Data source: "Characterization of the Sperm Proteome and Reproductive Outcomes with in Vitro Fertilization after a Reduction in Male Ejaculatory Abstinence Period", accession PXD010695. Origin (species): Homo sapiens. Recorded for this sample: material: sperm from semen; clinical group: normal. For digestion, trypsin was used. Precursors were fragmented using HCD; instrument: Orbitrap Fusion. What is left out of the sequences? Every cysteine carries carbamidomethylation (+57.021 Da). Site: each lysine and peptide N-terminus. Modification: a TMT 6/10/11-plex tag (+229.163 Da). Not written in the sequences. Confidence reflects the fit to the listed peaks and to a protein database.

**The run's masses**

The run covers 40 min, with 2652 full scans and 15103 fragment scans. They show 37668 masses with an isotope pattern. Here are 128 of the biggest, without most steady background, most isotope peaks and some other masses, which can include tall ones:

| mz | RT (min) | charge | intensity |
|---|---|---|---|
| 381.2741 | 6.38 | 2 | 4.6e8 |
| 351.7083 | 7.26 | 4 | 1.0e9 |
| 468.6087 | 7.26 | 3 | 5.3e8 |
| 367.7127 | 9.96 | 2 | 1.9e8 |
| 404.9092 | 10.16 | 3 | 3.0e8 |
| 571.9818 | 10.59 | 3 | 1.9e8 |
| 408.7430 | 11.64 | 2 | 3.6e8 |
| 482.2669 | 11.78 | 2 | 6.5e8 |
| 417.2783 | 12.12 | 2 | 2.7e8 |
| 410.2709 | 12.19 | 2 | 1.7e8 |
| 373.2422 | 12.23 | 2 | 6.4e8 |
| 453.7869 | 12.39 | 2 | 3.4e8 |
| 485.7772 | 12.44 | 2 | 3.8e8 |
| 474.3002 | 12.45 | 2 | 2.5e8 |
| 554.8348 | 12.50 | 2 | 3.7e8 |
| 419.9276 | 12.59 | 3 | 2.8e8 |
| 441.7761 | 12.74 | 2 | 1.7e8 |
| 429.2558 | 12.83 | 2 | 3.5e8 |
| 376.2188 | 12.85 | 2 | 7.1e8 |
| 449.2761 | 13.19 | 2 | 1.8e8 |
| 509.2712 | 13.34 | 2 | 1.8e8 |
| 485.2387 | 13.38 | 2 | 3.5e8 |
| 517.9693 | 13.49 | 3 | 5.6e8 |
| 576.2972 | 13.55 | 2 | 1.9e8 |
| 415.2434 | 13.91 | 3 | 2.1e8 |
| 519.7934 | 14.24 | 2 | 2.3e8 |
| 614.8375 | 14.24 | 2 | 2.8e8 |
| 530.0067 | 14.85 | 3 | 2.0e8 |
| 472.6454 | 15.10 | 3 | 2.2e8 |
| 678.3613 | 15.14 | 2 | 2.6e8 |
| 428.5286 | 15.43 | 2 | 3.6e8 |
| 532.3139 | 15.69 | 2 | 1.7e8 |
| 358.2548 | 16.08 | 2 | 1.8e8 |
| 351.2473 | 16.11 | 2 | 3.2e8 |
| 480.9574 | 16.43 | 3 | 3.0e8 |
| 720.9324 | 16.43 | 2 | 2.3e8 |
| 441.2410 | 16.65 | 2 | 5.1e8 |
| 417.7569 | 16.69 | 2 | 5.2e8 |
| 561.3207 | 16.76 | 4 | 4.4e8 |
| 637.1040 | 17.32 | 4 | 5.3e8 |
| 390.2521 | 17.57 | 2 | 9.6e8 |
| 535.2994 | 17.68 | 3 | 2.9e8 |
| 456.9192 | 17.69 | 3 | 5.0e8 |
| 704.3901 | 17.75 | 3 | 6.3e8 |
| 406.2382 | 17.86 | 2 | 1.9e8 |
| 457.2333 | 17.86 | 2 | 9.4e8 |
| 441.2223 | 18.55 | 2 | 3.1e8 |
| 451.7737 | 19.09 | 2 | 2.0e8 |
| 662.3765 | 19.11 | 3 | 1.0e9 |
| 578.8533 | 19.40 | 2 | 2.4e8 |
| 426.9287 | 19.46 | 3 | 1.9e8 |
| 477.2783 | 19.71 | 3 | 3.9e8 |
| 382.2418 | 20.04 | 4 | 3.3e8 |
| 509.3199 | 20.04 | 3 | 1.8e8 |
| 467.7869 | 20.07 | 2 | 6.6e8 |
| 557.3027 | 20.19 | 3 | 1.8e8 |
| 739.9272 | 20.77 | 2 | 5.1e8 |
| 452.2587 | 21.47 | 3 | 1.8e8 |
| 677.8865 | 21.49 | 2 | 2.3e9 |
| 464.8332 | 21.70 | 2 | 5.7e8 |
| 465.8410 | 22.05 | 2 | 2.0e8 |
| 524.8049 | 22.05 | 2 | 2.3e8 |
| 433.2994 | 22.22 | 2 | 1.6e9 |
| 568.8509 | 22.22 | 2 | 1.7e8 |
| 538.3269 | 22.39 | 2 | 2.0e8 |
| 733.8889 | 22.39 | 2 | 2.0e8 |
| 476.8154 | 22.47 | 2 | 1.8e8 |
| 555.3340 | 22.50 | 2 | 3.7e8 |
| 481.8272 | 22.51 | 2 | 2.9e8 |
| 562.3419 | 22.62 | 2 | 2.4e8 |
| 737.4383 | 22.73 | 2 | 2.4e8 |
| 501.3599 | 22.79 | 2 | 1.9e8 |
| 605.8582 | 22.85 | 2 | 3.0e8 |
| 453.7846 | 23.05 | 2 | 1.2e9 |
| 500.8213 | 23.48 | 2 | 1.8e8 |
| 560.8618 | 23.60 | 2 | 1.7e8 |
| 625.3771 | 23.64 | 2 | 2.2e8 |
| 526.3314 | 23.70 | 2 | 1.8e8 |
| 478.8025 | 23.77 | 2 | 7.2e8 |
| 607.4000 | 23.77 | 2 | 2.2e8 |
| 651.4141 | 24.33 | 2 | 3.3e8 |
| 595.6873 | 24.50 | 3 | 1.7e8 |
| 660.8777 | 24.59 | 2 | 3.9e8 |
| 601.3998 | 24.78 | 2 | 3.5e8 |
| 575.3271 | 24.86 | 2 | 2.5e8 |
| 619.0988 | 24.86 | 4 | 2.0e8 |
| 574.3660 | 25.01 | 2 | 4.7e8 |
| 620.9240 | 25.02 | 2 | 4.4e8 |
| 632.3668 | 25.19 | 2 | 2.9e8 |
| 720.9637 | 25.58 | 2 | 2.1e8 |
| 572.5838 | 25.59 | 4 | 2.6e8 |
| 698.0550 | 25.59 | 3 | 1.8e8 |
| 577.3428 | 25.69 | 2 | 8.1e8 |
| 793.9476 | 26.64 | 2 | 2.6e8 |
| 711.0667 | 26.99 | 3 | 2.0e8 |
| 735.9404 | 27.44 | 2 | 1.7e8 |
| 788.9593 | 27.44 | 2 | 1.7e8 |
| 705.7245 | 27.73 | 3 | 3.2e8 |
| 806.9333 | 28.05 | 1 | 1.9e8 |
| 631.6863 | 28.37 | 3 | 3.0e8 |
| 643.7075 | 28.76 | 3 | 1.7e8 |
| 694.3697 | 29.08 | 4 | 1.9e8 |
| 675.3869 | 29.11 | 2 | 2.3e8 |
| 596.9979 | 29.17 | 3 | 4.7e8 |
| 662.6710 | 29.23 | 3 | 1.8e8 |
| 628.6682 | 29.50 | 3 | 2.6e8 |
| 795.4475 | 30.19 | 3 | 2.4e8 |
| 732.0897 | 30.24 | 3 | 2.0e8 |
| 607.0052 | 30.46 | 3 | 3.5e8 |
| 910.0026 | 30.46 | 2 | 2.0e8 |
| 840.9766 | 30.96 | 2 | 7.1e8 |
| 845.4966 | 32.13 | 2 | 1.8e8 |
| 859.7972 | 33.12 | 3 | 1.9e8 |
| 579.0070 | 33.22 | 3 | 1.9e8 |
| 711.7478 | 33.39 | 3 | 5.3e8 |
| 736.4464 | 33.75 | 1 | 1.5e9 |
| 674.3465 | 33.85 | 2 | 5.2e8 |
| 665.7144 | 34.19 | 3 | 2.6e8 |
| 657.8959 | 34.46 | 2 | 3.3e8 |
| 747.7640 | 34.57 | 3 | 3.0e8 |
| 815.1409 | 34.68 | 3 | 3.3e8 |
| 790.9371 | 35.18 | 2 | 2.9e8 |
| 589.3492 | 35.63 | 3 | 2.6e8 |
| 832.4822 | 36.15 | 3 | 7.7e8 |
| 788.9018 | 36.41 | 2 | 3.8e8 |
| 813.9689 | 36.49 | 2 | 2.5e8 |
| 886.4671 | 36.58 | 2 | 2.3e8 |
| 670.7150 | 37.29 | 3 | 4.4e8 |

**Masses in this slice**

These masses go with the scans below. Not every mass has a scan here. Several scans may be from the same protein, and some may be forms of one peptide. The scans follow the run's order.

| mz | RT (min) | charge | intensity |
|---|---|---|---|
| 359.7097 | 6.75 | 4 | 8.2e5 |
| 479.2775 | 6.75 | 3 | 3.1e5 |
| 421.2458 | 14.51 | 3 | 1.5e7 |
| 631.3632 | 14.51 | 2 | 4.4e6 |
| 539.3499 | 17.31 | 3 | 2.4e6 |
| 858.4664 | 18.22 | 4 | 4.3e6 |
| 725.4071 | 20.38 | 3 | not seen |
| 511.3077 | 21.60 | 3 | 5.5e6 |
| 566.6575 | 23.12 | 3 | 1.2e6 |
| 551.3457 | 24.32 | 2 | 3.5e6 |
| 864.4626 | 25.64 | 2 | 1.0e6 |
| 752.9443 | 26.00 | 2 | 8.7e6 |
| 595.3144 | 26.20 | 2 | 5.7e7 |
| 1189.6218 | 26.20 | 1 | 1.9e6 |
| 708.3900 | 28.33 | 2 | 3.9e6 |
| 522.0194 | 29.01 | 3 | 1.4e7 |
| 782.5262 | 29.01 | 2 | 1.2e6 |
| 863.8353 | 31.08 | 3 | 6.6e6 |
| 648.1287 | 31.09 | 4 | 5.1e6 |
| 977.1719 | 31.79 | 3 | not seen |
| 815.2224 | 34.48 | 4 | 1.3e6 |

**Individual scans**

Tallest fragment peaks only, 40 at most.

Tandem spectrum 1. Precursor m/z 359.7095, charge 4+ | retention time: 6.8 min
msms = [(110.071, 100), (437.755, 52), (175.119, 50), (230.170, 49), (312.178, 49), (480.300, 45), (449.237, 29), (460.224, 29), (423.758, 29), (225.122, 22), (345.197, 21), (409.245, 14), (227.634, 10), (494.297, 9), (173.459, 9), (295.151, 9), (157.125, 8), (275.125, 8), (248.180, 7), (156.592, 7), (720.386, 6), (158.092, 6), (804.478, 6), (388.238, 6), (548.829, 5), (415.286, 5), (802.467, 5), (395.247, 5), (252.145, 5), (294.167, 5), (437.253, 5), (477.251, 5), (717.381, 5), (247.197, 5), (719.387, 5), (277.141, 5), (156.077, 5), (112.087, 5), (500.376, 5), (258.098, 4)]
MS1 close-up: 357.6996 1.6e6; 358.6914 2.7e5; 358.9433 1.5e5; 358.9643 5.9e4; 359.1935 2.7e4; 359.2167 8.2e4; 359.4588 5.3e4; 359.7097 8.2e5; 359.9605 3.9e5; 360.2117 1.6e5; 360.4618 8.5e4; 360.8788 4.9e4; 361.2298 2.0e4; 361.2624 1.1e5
Interpreted peaks:
y1	175.119
y2	312.178
y2++	156.592
y3	449.237
y3++	225.122
b1	345.197
b2	460.224
b3++	409.245
b4++	437.755
b5++	494.297
y1-NH3	158.092
y2-H2O	294.167
y2-NH3	295.151
HH internal	275.125
KG internal	415.286
immonium H	110.071
immonium R-NH3	112.087
cleaved tag	230.170
Suggested sequence: DDKGIHHR
How sure: 0.99
From: Dynamin-like GTPase OPA1, mitochondrial (OPA1, O60313)

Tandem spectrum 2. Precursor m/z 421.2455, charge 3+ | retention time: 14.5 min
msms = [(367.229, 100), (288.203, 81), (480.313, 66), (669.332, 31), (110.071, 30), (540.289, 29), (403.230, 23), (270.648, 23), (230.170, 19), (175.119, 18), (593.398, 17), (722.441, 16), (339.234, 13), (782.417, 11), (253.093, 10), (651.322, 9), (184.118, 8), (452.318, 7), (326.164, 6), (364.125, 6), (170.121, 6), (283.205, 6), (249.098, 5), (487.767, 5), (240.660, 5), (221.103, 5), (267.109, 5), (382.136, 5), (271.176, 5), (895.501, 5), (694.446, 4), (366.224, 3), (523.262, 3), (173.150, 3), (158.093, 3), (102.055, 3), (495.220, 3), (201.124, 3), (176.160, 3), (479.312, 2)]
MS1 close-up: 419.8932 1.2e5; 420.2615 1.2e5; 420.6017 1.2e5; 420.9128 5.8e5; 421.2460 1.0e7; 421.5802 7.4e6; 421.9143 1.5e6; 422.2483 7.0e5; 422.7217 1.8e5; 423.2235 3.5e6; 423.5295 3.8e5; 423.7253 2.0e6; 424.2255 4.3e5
Interpreted peaks:
y1	175.119
y2	288.203
y3	403.230
y4	540.289
y4++	270.648
y5	669.332
y6	782.417
y7	895.501
b1	367.229
b1++	184.118
b2	480.313
b2++	240.660
b3	593.398
b4	722.441
b6++	487.767
y1-NH3	158.093
y2-NH3	271.176
y4-NH3	523.262
y5-H2O	651.322
y5-H2O++	326.164
a1	339.234
a2	452.318
a4	694.446
EH-H2O internal	249.098
HD internal	253.093
EH internal	267.109
EHD-H2O internal	364.125
EHD internal	382.136
LEHD internal	495.220
immonium E	102.055
immonium H	110.071
cleaved tag	230.170
Suggested sequence: HLLEHDLR
How sure: 0.99
From: Actin-like protein 9 (ACTL9, Q8TC94)

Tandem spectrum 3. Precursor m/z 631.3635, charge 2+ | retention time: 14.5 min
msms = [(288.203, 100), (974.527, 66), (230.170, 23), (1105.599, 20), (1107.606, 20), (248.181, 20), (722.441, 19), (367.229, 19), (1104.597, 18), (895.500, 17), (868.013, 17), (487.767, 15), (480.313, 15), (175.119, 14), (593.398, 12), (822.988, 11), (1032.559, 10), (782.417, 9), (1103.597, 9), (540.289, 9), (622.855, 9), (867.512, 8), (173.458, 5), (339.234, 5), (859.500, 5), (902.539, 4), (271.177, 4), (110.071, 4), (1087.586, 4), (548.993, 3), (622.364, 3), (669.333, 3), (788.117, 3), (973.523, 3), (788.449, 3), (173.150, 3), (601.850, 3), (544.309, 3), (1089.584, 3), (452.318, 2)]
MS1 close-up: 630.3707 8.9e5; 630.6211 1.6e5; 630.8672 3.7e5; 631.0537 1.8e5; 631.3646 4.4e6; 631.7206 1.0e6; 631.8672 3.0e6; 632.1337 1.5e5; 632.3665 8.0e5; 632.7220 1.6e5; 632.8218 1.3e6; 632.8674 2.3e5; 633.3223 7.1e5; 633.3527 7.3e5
The same neutral mass as scan 2, in a different charge state and at about the same time. The peaks in common include that scan's b4, b6++, y1, y2, y4, y5, y6 and y7.
Interpreted peaks:
y1	175.119
y2	288.203
y4	540.289
y5	669.333
y6	782.417
y7	895.500
b1	367.229
b2	480.313
b3	593.398
b4	722.441
b5	859.500
b6	974.527
b6++	487.767
b7++	544.309
y2-NH3	271.177
a1	339.234
a2	452.318
p-H2O++	622.364
p-NH3++	622.855
immonium H	110.071
cleaved tag	230.170
Suggested sequence: HLLEHDLR
How sure: 0.99
From: Actin-like protein 9 (ACTL9, Q8TC94)

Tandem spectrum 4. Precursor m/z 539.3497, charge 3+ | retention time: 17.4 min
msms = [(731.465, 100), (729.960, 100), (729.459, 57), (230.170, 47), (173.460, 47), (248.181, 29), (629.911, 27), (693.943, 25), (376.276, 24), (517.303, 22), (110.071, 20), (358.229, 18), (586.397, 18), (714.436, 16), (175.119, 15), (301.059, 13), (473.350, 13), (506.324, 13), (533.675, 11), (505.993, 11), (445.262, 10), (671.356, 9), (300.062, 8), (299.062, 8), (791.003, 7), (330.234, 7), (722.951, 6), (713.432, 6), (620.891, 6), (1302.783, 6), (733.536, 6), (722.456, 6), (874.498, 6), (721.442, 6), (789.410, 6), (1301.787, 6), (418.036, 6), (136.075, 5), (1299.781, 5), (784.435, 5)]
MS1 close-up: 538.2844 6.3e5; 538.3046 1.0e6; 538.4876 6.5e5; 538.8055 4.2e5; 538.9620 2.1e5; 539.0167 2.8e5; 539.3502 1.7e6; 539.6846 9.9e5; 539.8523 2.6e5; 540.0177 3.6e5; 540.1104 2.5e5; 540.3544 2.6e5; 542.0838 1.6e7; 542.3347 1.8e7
Interpreted peaks:
y1	376.276
y2	733.536
y4++	473.350
y6++	586.397
y7++	629.911
b1	358.229
b2	445.262
b4	671.356
b5	784.435
b7++	620.891
a1	330.234
p-NH3+++	533.675
cleaved tag	230.170
Suggested sequence: QSPELVKK
How sure: 0.99
From: Protein OS-9 (OS9, Q13438)

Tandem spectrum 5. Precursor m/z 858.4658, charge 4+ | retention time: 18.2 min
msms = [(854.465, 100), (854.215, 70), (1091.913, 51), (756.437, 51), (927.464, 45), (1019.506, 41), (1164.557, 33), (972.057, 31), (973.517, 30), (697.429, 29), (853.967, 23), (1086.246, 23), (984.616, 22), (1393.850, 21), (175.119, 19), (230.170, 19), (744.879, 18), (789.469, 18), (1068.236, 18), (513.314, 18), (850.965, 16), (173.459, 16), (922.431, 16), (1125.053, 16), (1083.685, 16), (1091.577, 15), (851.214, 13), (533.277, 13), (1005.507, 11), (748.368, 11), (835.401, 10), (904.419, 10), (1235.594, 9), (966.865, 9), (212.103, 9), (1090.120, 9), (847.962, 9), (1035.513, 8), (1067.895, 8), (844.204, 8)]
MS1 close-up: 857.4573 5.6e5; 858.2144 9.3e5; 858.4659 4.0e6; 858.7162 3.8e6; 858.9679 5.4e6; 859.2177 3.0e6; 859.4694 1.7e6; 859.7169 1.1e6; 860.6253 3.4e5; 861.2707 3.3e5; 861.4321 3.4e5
Interpreted peaks:
y1	175.119
y4	513.314
y6	984.616
y7	1083.685
y10	1393.850
y10++	697.429
y12++	789.469
y16++	972.057
y19+++	756.437
y25+++	966.865
b3	533.277
b5	748.368
b6	835.401
b7	922.431
b8	1035.513
b9	1164.557
b10	1235.594
b12++	744.879
b16++	927.464
b18++	1019.506
b20++	1125.053
b24+++	973.517
b27+++	1086.246
y18-NH3++	1090.120
b7-H2O	904.419
p-H2O++++	853.967
p-NH3++++	854.215
PN internal	212.103
cleaved tag	230.170
p-NH3++++ isotope	854.465
Suggested sequence: SSESQSSLEAPRPGPNPSPNVVNKPLQR
How sure: 0.99
From: Actin-like protein 9 (ACTL9, Q8TC94)

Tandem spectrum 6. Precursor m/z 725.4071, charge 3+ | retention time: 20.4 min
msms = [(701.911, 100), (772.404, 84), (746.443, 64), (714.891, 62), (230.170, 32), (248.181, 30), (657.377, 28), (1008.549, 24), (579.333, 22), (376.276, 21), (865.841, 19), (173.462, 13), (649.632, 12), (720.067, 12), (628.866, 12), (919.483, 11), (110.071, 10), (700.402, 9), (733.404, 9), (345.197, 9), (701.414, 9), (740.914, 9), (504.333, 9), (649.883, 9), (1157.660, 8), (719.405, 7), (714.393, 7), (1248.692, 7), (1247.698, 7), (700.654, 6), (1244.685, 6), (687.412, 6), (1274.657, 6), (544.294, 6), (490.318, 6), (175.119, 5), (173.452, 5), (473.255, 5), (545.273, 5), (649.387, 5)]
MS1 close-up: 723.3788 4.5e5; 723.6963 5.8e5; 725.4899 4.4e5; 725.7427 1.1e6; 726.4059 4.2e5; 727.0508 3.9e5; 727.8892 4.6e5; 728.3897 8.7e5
Interpreted peaks:
y1	376.276
y3	649.387
y4	746.443
y8++	701.911
b1	345.197
b2	473.255
b3	544.294
b4	657.377
b5	772.404
b9++	714.891
p-H2O+++	719.405
cleaved tag	230.170
Suggested sequence: DQALDPSKDPCLK
How sure: 0.99
From: Testican-1 (SPOCK1, Q08629)

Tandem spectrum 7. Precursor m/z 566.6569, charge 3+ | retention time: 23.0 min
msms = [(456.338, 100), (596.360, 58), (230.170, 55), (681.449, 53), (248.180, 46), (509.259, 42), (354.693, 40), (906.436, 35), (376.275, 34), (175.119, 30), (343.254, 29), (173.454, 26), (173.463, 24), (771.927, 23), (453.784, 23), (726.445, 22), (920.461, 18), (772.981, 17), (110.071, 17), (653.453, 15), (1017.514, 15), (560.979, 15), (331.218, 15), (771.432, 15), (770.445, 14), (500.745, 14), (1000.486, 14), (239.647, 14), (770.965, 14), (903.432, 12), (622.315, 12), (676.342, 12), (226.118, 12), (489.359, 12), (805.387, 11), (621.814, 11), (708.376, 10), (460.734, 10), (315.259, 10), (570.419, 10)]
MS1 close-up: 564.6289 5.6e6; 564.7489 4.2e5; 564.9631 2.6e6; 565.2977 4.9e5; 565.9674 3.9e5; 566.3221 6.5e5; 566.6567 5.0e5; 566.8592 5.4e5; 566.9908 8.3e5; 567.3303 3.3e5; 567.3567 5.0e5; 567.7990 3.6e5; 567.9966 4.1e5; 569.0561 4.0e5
Interpreted peaks:
y1	175.119
y2	331.218
y3++	239.647
y5	708.376
y5++	354.693
y7	920.461
y7++	460.734
y8	1017.514
y8++	509.259
y10++	621.814
b1	343.254
b2	456.338
b4	681.449
y6-H2O	805.387
y7-NH3	903.432
y8-NH3	1000.486
y8-NH3++	500.745
a1	315.259
a4	653.453
p-NH3+++	560.979
PQ internal	226.118
cleaved tag	230.170
y10++ isotope	622.315
Suggested sequence: LLPQPPDTEFRR
How sure: 0.99
From: Testis-expressed protein 26 (TEX26, Q8N6G2)

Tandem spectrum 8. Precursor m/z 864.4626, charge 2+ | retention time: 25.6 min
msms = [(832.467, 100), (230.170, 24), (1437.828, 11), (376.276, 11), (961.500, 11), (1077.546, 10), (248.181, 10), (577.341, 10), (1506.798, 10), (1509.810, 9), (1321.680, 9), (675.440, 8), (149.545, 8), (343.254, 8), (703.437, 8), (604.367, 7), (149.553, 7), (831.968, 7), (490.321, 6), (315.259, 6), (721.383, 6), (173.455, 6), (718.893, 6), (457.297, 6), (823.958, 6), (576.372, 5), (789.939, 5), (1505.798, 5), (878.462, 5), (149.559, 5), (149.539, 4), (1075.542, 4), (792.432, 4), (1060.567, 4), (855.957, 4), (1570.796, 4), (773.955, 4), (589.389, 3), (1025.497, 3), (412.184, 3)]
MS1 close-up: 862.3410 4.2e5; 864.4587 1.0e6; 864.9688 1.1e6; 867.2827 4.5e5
Interpreted peaks:
y1	376.276
y2	490.321
y3	589.389
y5	878.462
y6	1025.497
b1	343.254
b2	457.297
b3	604.367
b4	703.437
y6-CH4SO	961.500
y7-CH4SO	1060.567
y9-CH4SO	1321.680
b5-H2O	832.467
b7-CH4SO	1075.542
a1	315.259
a3	576.372
a4	675.440
p-NH3++	855.957
cleaved tag	230.170
Suggested sequence: INFVM(ox)CEVNK
How sure: 0.99
From: BAG family molecular chaperone regulator 5 (BAG5, Q9UL15)

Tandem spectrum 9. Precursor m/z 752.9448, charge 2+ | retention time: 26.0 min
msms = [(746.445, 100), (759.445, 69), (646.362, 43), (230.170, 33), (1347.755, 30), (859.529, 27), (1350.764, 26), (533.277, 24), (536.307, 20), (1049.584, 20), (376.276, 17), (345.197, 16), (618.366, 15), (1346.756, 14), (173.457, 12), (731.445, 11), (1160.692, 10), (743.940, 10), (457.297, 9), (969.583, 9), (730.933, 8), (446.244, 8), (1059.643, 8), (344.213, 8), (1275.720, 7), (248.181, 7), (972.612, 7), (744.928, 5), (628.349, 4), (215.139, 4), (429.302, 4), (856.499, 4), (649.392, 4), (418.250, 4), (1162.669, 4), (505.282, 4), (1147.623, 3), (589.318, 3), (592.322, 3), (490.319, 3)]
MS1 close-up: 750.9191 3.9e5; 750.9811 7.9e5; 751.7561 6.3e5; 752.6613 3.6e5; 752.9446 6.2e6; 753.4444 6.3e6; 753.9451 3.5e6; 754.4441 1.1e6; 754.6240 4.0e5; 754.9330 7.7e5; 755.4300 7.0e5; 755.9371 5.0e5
Interpreted peaks:
y1	376.276
y2	536.307
y3	649.392
y4	746.445
y5	859.529
y6	972.612
y7	1059.643
y8	1160.692
b1	345.197
b2	446.244
b3	533.277
b4	646.362
b5	759.445
b6	856.499
b7	969.583
b4-H2O	628.349
a2	418.250
a3	505.282
a4	618.366
p-H2O++	743.940
cleaved tag	230.170
Suggested sequence: DTSILPICK
How sure: 0.99
From: Testican-1 (SPOCK1, Q08629) (or a close relative)

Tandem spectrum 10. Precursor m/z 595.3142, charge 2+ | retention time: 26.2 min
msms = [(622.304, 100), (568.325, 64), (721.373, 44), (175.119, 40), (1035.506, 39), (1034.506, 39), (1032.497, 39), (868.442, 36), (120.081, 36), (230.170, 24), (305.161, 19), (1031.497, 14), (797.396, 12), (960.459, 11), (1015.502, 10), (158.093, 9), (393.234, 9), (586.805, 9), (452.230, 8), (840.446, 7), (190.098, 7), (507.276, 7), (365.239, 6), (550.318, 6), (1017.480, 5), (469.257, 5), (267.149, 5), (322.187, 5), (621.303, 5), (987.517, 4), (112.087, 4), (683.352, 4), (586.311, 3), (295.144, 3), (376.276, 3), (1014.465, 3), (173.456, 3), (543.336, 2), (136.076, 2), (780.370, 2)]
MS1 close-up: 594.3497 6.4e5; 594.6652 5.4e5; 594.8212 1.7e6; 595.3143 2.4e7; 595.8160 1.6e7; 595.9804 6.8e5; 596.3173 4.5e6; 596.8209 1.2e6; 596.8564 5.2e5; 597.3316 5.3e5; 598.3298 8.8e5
Interpreted peaks:
y1	175.119
y2	322.187
y3	469.257
y4	568.325
y5	683.352
y6	797.396
b1	393.234
b2	507.276
b3	622.304
b4	721.373
b5	868.442
b6	1015.502
y1-NH3	158.093
y2-NH3	305.161
y3-NH3	452.230
y4-H2O	550.318
y6-NH3	780.370
a1	365.239
a5	840.446
a6	987.517
p-H2O++	586.311
p-NH3++	586.805
FF-CO internal	267.149
FF internal	295.144
immonium R-NH3	112.087
immonium F	120.081
immonium Y	136.076
cleaved tag	230.170
Suggested sequence: YNDVFFR
How sure: 0.99
From: Zona pellucida-binding protein 2 (ZPBP2, Q6X784)

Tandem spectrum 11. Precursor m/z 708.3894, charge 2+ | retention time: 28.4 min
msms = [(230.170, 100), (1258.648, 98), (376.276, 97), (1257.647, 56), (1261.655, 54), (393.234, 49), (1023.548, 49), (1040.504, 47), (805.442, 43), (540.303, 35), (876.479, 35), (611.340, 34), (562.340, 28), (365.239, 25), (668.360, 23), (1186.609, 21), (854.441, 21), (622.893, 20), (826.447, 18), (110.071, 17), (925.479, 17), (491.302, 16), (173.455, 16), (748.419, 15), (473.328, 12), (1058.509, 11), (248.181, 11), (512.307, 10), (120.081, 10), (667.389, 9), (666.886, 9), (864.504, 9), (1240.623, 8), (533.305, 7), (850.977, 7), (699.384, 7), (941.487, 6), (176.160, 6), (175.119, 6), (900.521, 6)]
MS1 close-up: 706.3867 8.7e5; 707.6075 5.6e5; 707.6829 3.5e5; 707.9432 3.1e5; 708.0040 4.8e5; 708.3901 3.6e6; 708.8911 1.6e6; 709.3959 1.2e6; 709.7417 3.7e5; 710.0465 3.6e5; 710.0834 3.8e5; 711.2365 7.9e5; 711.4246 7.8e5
Interpreted peaks:
y1	376.276
y2	491.302
y3	562.340
y4	748.419
y5	805.442
y6	876.479
y7	1023.548
b1	393.234
b2	540.303
b3	611.340
b4	668.360
b5	854.441
b6	925.479
b7	1040.504
a1	365.239
a2	512.307
a5	826.447
p-H2O++	699.384
immonium F	120.081
cleaved tag	230.170
Suggested sequence: YFAGWADK
How sure: 0.99
From: Retinaldehyde dehydrogenase 3 (ALDH1A3, P47895) (or a close relative)

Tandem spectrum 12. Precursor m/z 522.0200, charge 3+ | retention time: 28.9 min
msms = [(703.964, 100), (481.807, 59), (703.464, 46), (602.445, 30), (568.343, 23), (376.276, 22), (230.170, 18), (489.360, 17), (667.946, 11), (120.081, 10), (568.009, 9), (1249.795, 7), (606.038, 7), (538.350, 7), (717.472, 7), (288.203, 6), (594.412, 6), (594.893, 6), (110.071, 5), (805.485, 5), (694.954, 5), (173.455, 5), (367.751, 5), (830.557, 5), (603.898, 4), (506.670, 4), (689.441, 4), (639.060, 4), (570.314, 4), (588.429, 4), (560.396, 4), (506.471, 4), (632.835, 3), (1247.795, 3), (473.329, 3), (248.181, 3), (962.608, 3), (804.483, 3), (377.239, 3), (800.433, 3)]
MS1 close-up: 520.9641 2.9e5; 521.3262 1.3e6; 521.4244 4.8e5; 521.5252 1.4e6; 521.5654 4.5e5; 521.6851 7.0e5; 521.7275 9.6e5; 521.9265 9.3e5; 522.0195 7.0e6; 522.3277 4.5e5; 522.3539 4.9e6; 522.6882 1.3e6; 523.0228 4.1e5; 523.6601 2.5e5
Interpreted peaks:
y1	376.276
y2	489.360
y3	602.445
y4	717.472
y5	830.557
y6++	594.412
b1	377.239
b2++	367.751
b4	962.608
b4++	481.807
b5++	538.350
b6++	594.893
immonium F	120.081
cleaved tag	230.170
Suggested sequence: FKLDILK
How sure: 0.99
From: TBC1 domain family member 4 (TBC1D4, O60343)

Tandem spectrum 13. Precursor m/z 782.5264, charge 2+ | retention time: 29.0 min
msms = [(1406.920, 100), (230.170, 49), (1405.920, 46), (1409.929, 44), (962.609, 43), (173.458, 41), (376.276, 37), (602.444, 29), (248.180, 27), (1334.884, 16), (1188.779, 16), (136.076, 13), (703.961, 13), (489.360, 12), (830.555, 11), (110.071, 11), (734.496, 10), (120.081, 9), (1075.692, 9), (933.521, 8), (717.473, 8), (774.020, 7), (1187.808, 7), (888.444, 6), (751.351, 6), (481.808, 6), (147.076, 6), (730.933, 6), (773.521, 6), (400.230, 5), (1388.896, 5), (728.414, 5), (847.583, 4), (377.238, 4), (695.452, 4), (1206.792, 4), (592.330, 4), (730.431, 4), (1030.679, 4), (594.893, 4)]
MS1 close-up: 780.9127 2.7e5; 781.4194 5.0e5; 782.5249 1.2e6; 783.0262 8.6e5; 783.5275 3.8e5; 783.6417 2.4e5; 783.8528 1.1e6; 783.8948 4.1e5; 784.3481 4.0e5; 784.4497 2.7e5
Same neutral mass as scan 12, at another charge and at about the same time. Recurring here: scan 12's b4, b4++, b6++, y1, y2, y3, y4 and y5.
Interpreted peaks:
y1	376.276
y2	489.360
y3	602.444
y4	717.473
y5	830.555
y6	1187.808
b1	377.238
b2	734.496
b3	847.583
b4	962.609
b4++	481.808
b5	1075.692
b6	1188.779
b6++	594.893
p-H2O++	773.521
p-NH3++	774.020
immonium F	120.081
cleaved tag	230.170
Suggested sequence: FKLDILK
How sure: 0.99
From: TBC1 domain family member 4 (TBC1D4, O60343)

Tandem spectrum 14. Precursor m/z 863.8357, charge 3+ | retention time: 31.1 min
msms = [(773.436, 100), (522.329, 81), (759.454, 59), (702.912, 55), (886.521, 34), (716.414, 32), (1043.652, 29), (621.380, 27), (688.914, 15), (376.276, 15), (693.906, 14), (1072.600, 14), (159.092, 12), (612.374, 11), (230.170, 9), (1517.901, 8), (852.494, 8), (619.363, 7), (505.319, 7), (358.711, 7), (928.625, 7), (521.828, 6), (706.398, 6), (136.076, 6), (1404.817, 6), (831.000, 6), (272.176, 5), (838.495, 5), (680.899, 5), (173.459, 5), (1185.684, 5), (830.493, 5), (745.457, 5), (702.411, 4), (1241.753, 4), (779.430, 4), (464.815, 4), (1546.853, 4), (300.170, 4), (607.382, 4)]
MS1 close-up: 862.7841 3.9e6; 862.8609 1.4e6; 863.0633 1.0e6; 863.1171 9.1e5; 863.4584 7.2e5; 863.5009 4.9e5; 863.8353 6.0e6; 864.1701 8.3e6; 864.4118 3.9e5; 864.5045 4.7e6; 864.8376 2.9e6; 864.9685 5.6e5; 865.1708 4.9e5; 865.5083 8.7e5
Interpreted peaks:
y1	376.276
y2	505.319
y3	619.363
y4	716.414
y4++	358.711
y5	773.436
y6	886.521
y7	1072.600
y8	1185.684
y11	1546.853
b4	928.625
b4++	464.815
b5	1043.652
b5++	522.329
b7	1241.753
b7++	621.380
b8	1404.817
b8++	702.912
b9	1517.901
b9++	759.454
b10++	852.494
b7-H2O++	612.374
b8-H2O++	693.906
LW-CO internal	272.176
LW internal	300.170
immonium Y	136.076
immonium W	159.092
cleaved tag	230.170
Suggested sequence: KEIVDPTYLWIGPNEK
How sure: 0.99
From: Zona pellucida-binding protein 2 (ZPBP2, Q6X784)

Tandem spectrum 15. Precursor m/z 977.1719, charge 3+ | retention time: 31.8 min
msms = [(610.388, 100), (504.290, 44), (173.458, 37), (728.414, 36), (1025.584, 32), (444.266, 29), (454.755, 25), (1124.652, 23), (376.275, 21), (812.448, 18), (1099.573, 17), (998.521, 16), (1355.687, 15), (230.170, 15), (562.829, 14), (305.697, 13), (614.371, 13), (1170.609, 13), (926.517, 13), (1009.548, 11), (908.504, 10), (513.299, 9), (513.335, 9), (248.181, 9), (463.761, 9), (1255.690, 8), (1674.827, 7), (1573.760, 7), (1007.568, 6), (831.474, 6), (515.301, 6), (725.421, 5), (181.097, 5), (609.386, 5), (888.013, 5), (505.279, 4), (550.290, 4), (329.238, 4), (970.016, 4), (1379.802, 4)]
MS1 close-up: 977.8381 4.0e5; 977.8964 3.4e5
Interpreted peaks:
y1	376.275
y2	513.335
y3	610.388
y3++	305.697
y4	725.421
y5	812.448
y6	998.521
y7	1099.573
y7++	550.290
y8	1170.609
y10	1355.687
y12	1573.760
b1	329.238
b2	444.266
b3	515.301
b4	614.371
b5	728.414
b7	926.517
b8	1025.584
b9	1124.652
b10	1255.690
b7-H2O	908.504
b8-H2O	1007.568
cleaved tag	230.170
Suggested sequence: VN(deam)AVNPTVVMTSMGQATWSDPHK
How sure: 0.99
From: L-xylulose reductase (DCXR, Q7Z4W1)

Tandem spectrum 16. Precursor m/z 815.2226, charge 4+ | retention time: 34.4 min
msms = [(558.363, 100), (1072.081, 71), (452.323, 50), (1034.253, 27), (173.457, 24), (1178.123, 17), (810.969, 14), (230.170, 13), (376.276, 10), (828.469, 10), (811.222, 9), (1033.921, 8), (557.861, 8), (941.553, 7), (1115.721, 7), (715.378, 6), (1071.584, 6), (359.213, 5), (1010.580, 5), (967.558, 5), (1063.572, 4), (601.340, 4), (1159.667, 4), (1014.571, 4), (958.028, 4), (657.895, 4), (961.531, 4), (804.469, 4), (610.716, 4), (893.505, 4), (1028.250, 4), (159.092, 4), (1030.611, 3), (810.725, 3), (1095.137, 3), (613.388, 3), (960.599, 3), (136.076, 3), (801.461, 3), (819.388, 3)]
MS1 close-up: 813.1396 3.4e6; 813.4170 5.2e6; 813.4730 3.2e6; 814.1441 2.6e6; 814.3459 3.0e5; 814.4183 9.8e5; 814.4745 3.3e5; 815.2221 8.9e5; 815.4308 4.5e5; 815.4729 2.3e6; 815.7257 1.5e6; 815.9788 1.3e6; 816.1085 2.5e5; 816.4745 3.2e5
Interpreted peaks:
y1	376.276
y4++	452.323
y6	1115.721
y6++	558.363
y10+++	610.716
y12++	1030.611
y13++	1095.137
b1	359.213
b3	601.340
b4	715.378
b5	828.469
b6	941.553
b11++	893.505
b12++	958.028
b13++	1014.571
b14++	1072.081
b16++	1178.123
b19+++	961.531
b14-NH3++	1063.572
p-H2O++++	810.725
p-NH3++++	810.969
cleaved tag	230.170
p-NH3++++ isotope	811.222
Suggested sequence: ELENIIQETEKELDPDGLKK
How sure: 0.99
From: Protein OS-9 (OS9, Q13438)

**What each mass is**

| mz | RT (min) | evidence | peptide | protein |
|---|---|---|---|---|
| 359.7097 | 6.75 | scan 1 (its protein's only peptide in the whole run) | DDKGIHHR | OPA1 (rests on one peptide) |
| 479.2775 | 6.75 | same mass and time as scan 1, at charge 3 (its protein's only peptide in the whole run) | DDKGIHHR | OPA1 (rests on one peptide) |
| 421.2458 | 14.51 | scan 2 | HLLEHDLR | ACTL9 |
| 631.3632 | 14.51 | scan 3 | HLLEHDLR | ACTL9 |
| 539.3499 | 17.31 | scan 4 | QSPELVKK | OS9 |
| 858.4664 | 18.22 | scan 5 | SSESQSSLEAPRPGPNPSPNVVNKPLQR | ACTL9 |
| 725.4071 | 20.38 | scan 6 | DQALDPSKDPCLK | SPOCK1 |
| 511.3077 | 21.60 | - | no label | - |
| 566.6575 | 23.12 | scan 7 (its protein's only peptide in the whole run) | LLPQPPDTEFRR | TEX26 (rests on one peptide) |
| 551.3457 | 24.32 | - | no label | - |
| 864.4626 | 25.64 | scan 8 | INFVM(ox)CEVNK | BAG5 |
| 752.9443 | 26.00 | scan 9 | DTSILPICK | SPOCK1 (or a close relative) |
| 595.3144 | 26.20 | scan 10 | YNDVFFR | ZPBP2 |
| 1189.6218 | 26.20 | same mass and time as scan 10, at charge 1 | YNDVFFR | ZPBP2 |
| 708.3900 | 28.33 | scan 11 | YFAGWADK | ALDH1A3 (or a close relative) |
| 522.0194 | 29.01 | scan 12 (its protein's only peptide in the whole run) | FKLDILK | TBC1D4 (rests on one peptide) |
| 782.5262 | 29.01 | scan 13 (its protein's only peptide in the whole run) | FKLDILK | TBC1D4 (rests on one peptide) |
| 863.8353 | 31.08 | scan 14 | KEIVDPTYLWIGPNEK | ZPBP2 |
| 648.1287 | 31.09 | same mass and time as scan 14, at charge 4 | KEIVDPTYLWIGPNEK | ZPBP2 |
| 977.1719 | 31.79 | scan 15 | VN(deam)AVNPTVVMTSMGQATWSDPHK | DCXR |
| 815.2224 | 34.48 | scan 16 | ELENIIQETEKELDPDGLKK | OS9 |

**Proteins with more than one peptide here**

- Scans 2, 3 and 5: 2 peptides of Actin-like protein 9 (ACTL9, Q8TC94). These scans cover residues 8-35 and 131-138 of its 416 residues.
- Scans 4 and 16: 2 peptides of Protein OS-9 (OS9, Q13438). These scans cover residues 463-482 and 508-515 of its 667 residues.
- Scans 6 and 9: 2 peptides of Testican-1 (SPOCK1, Q08629). These scans cover residues 76-88 and 238-246 of its 439 residues. 1 of the peptides could also come from a close relative.
- Scans 10 and 14: 2 peptides of Zona pellucida-binding protein 2 (ZPBP2, Q6X784). These scans cover residues 63-78 and 159-165 of its 338 residues.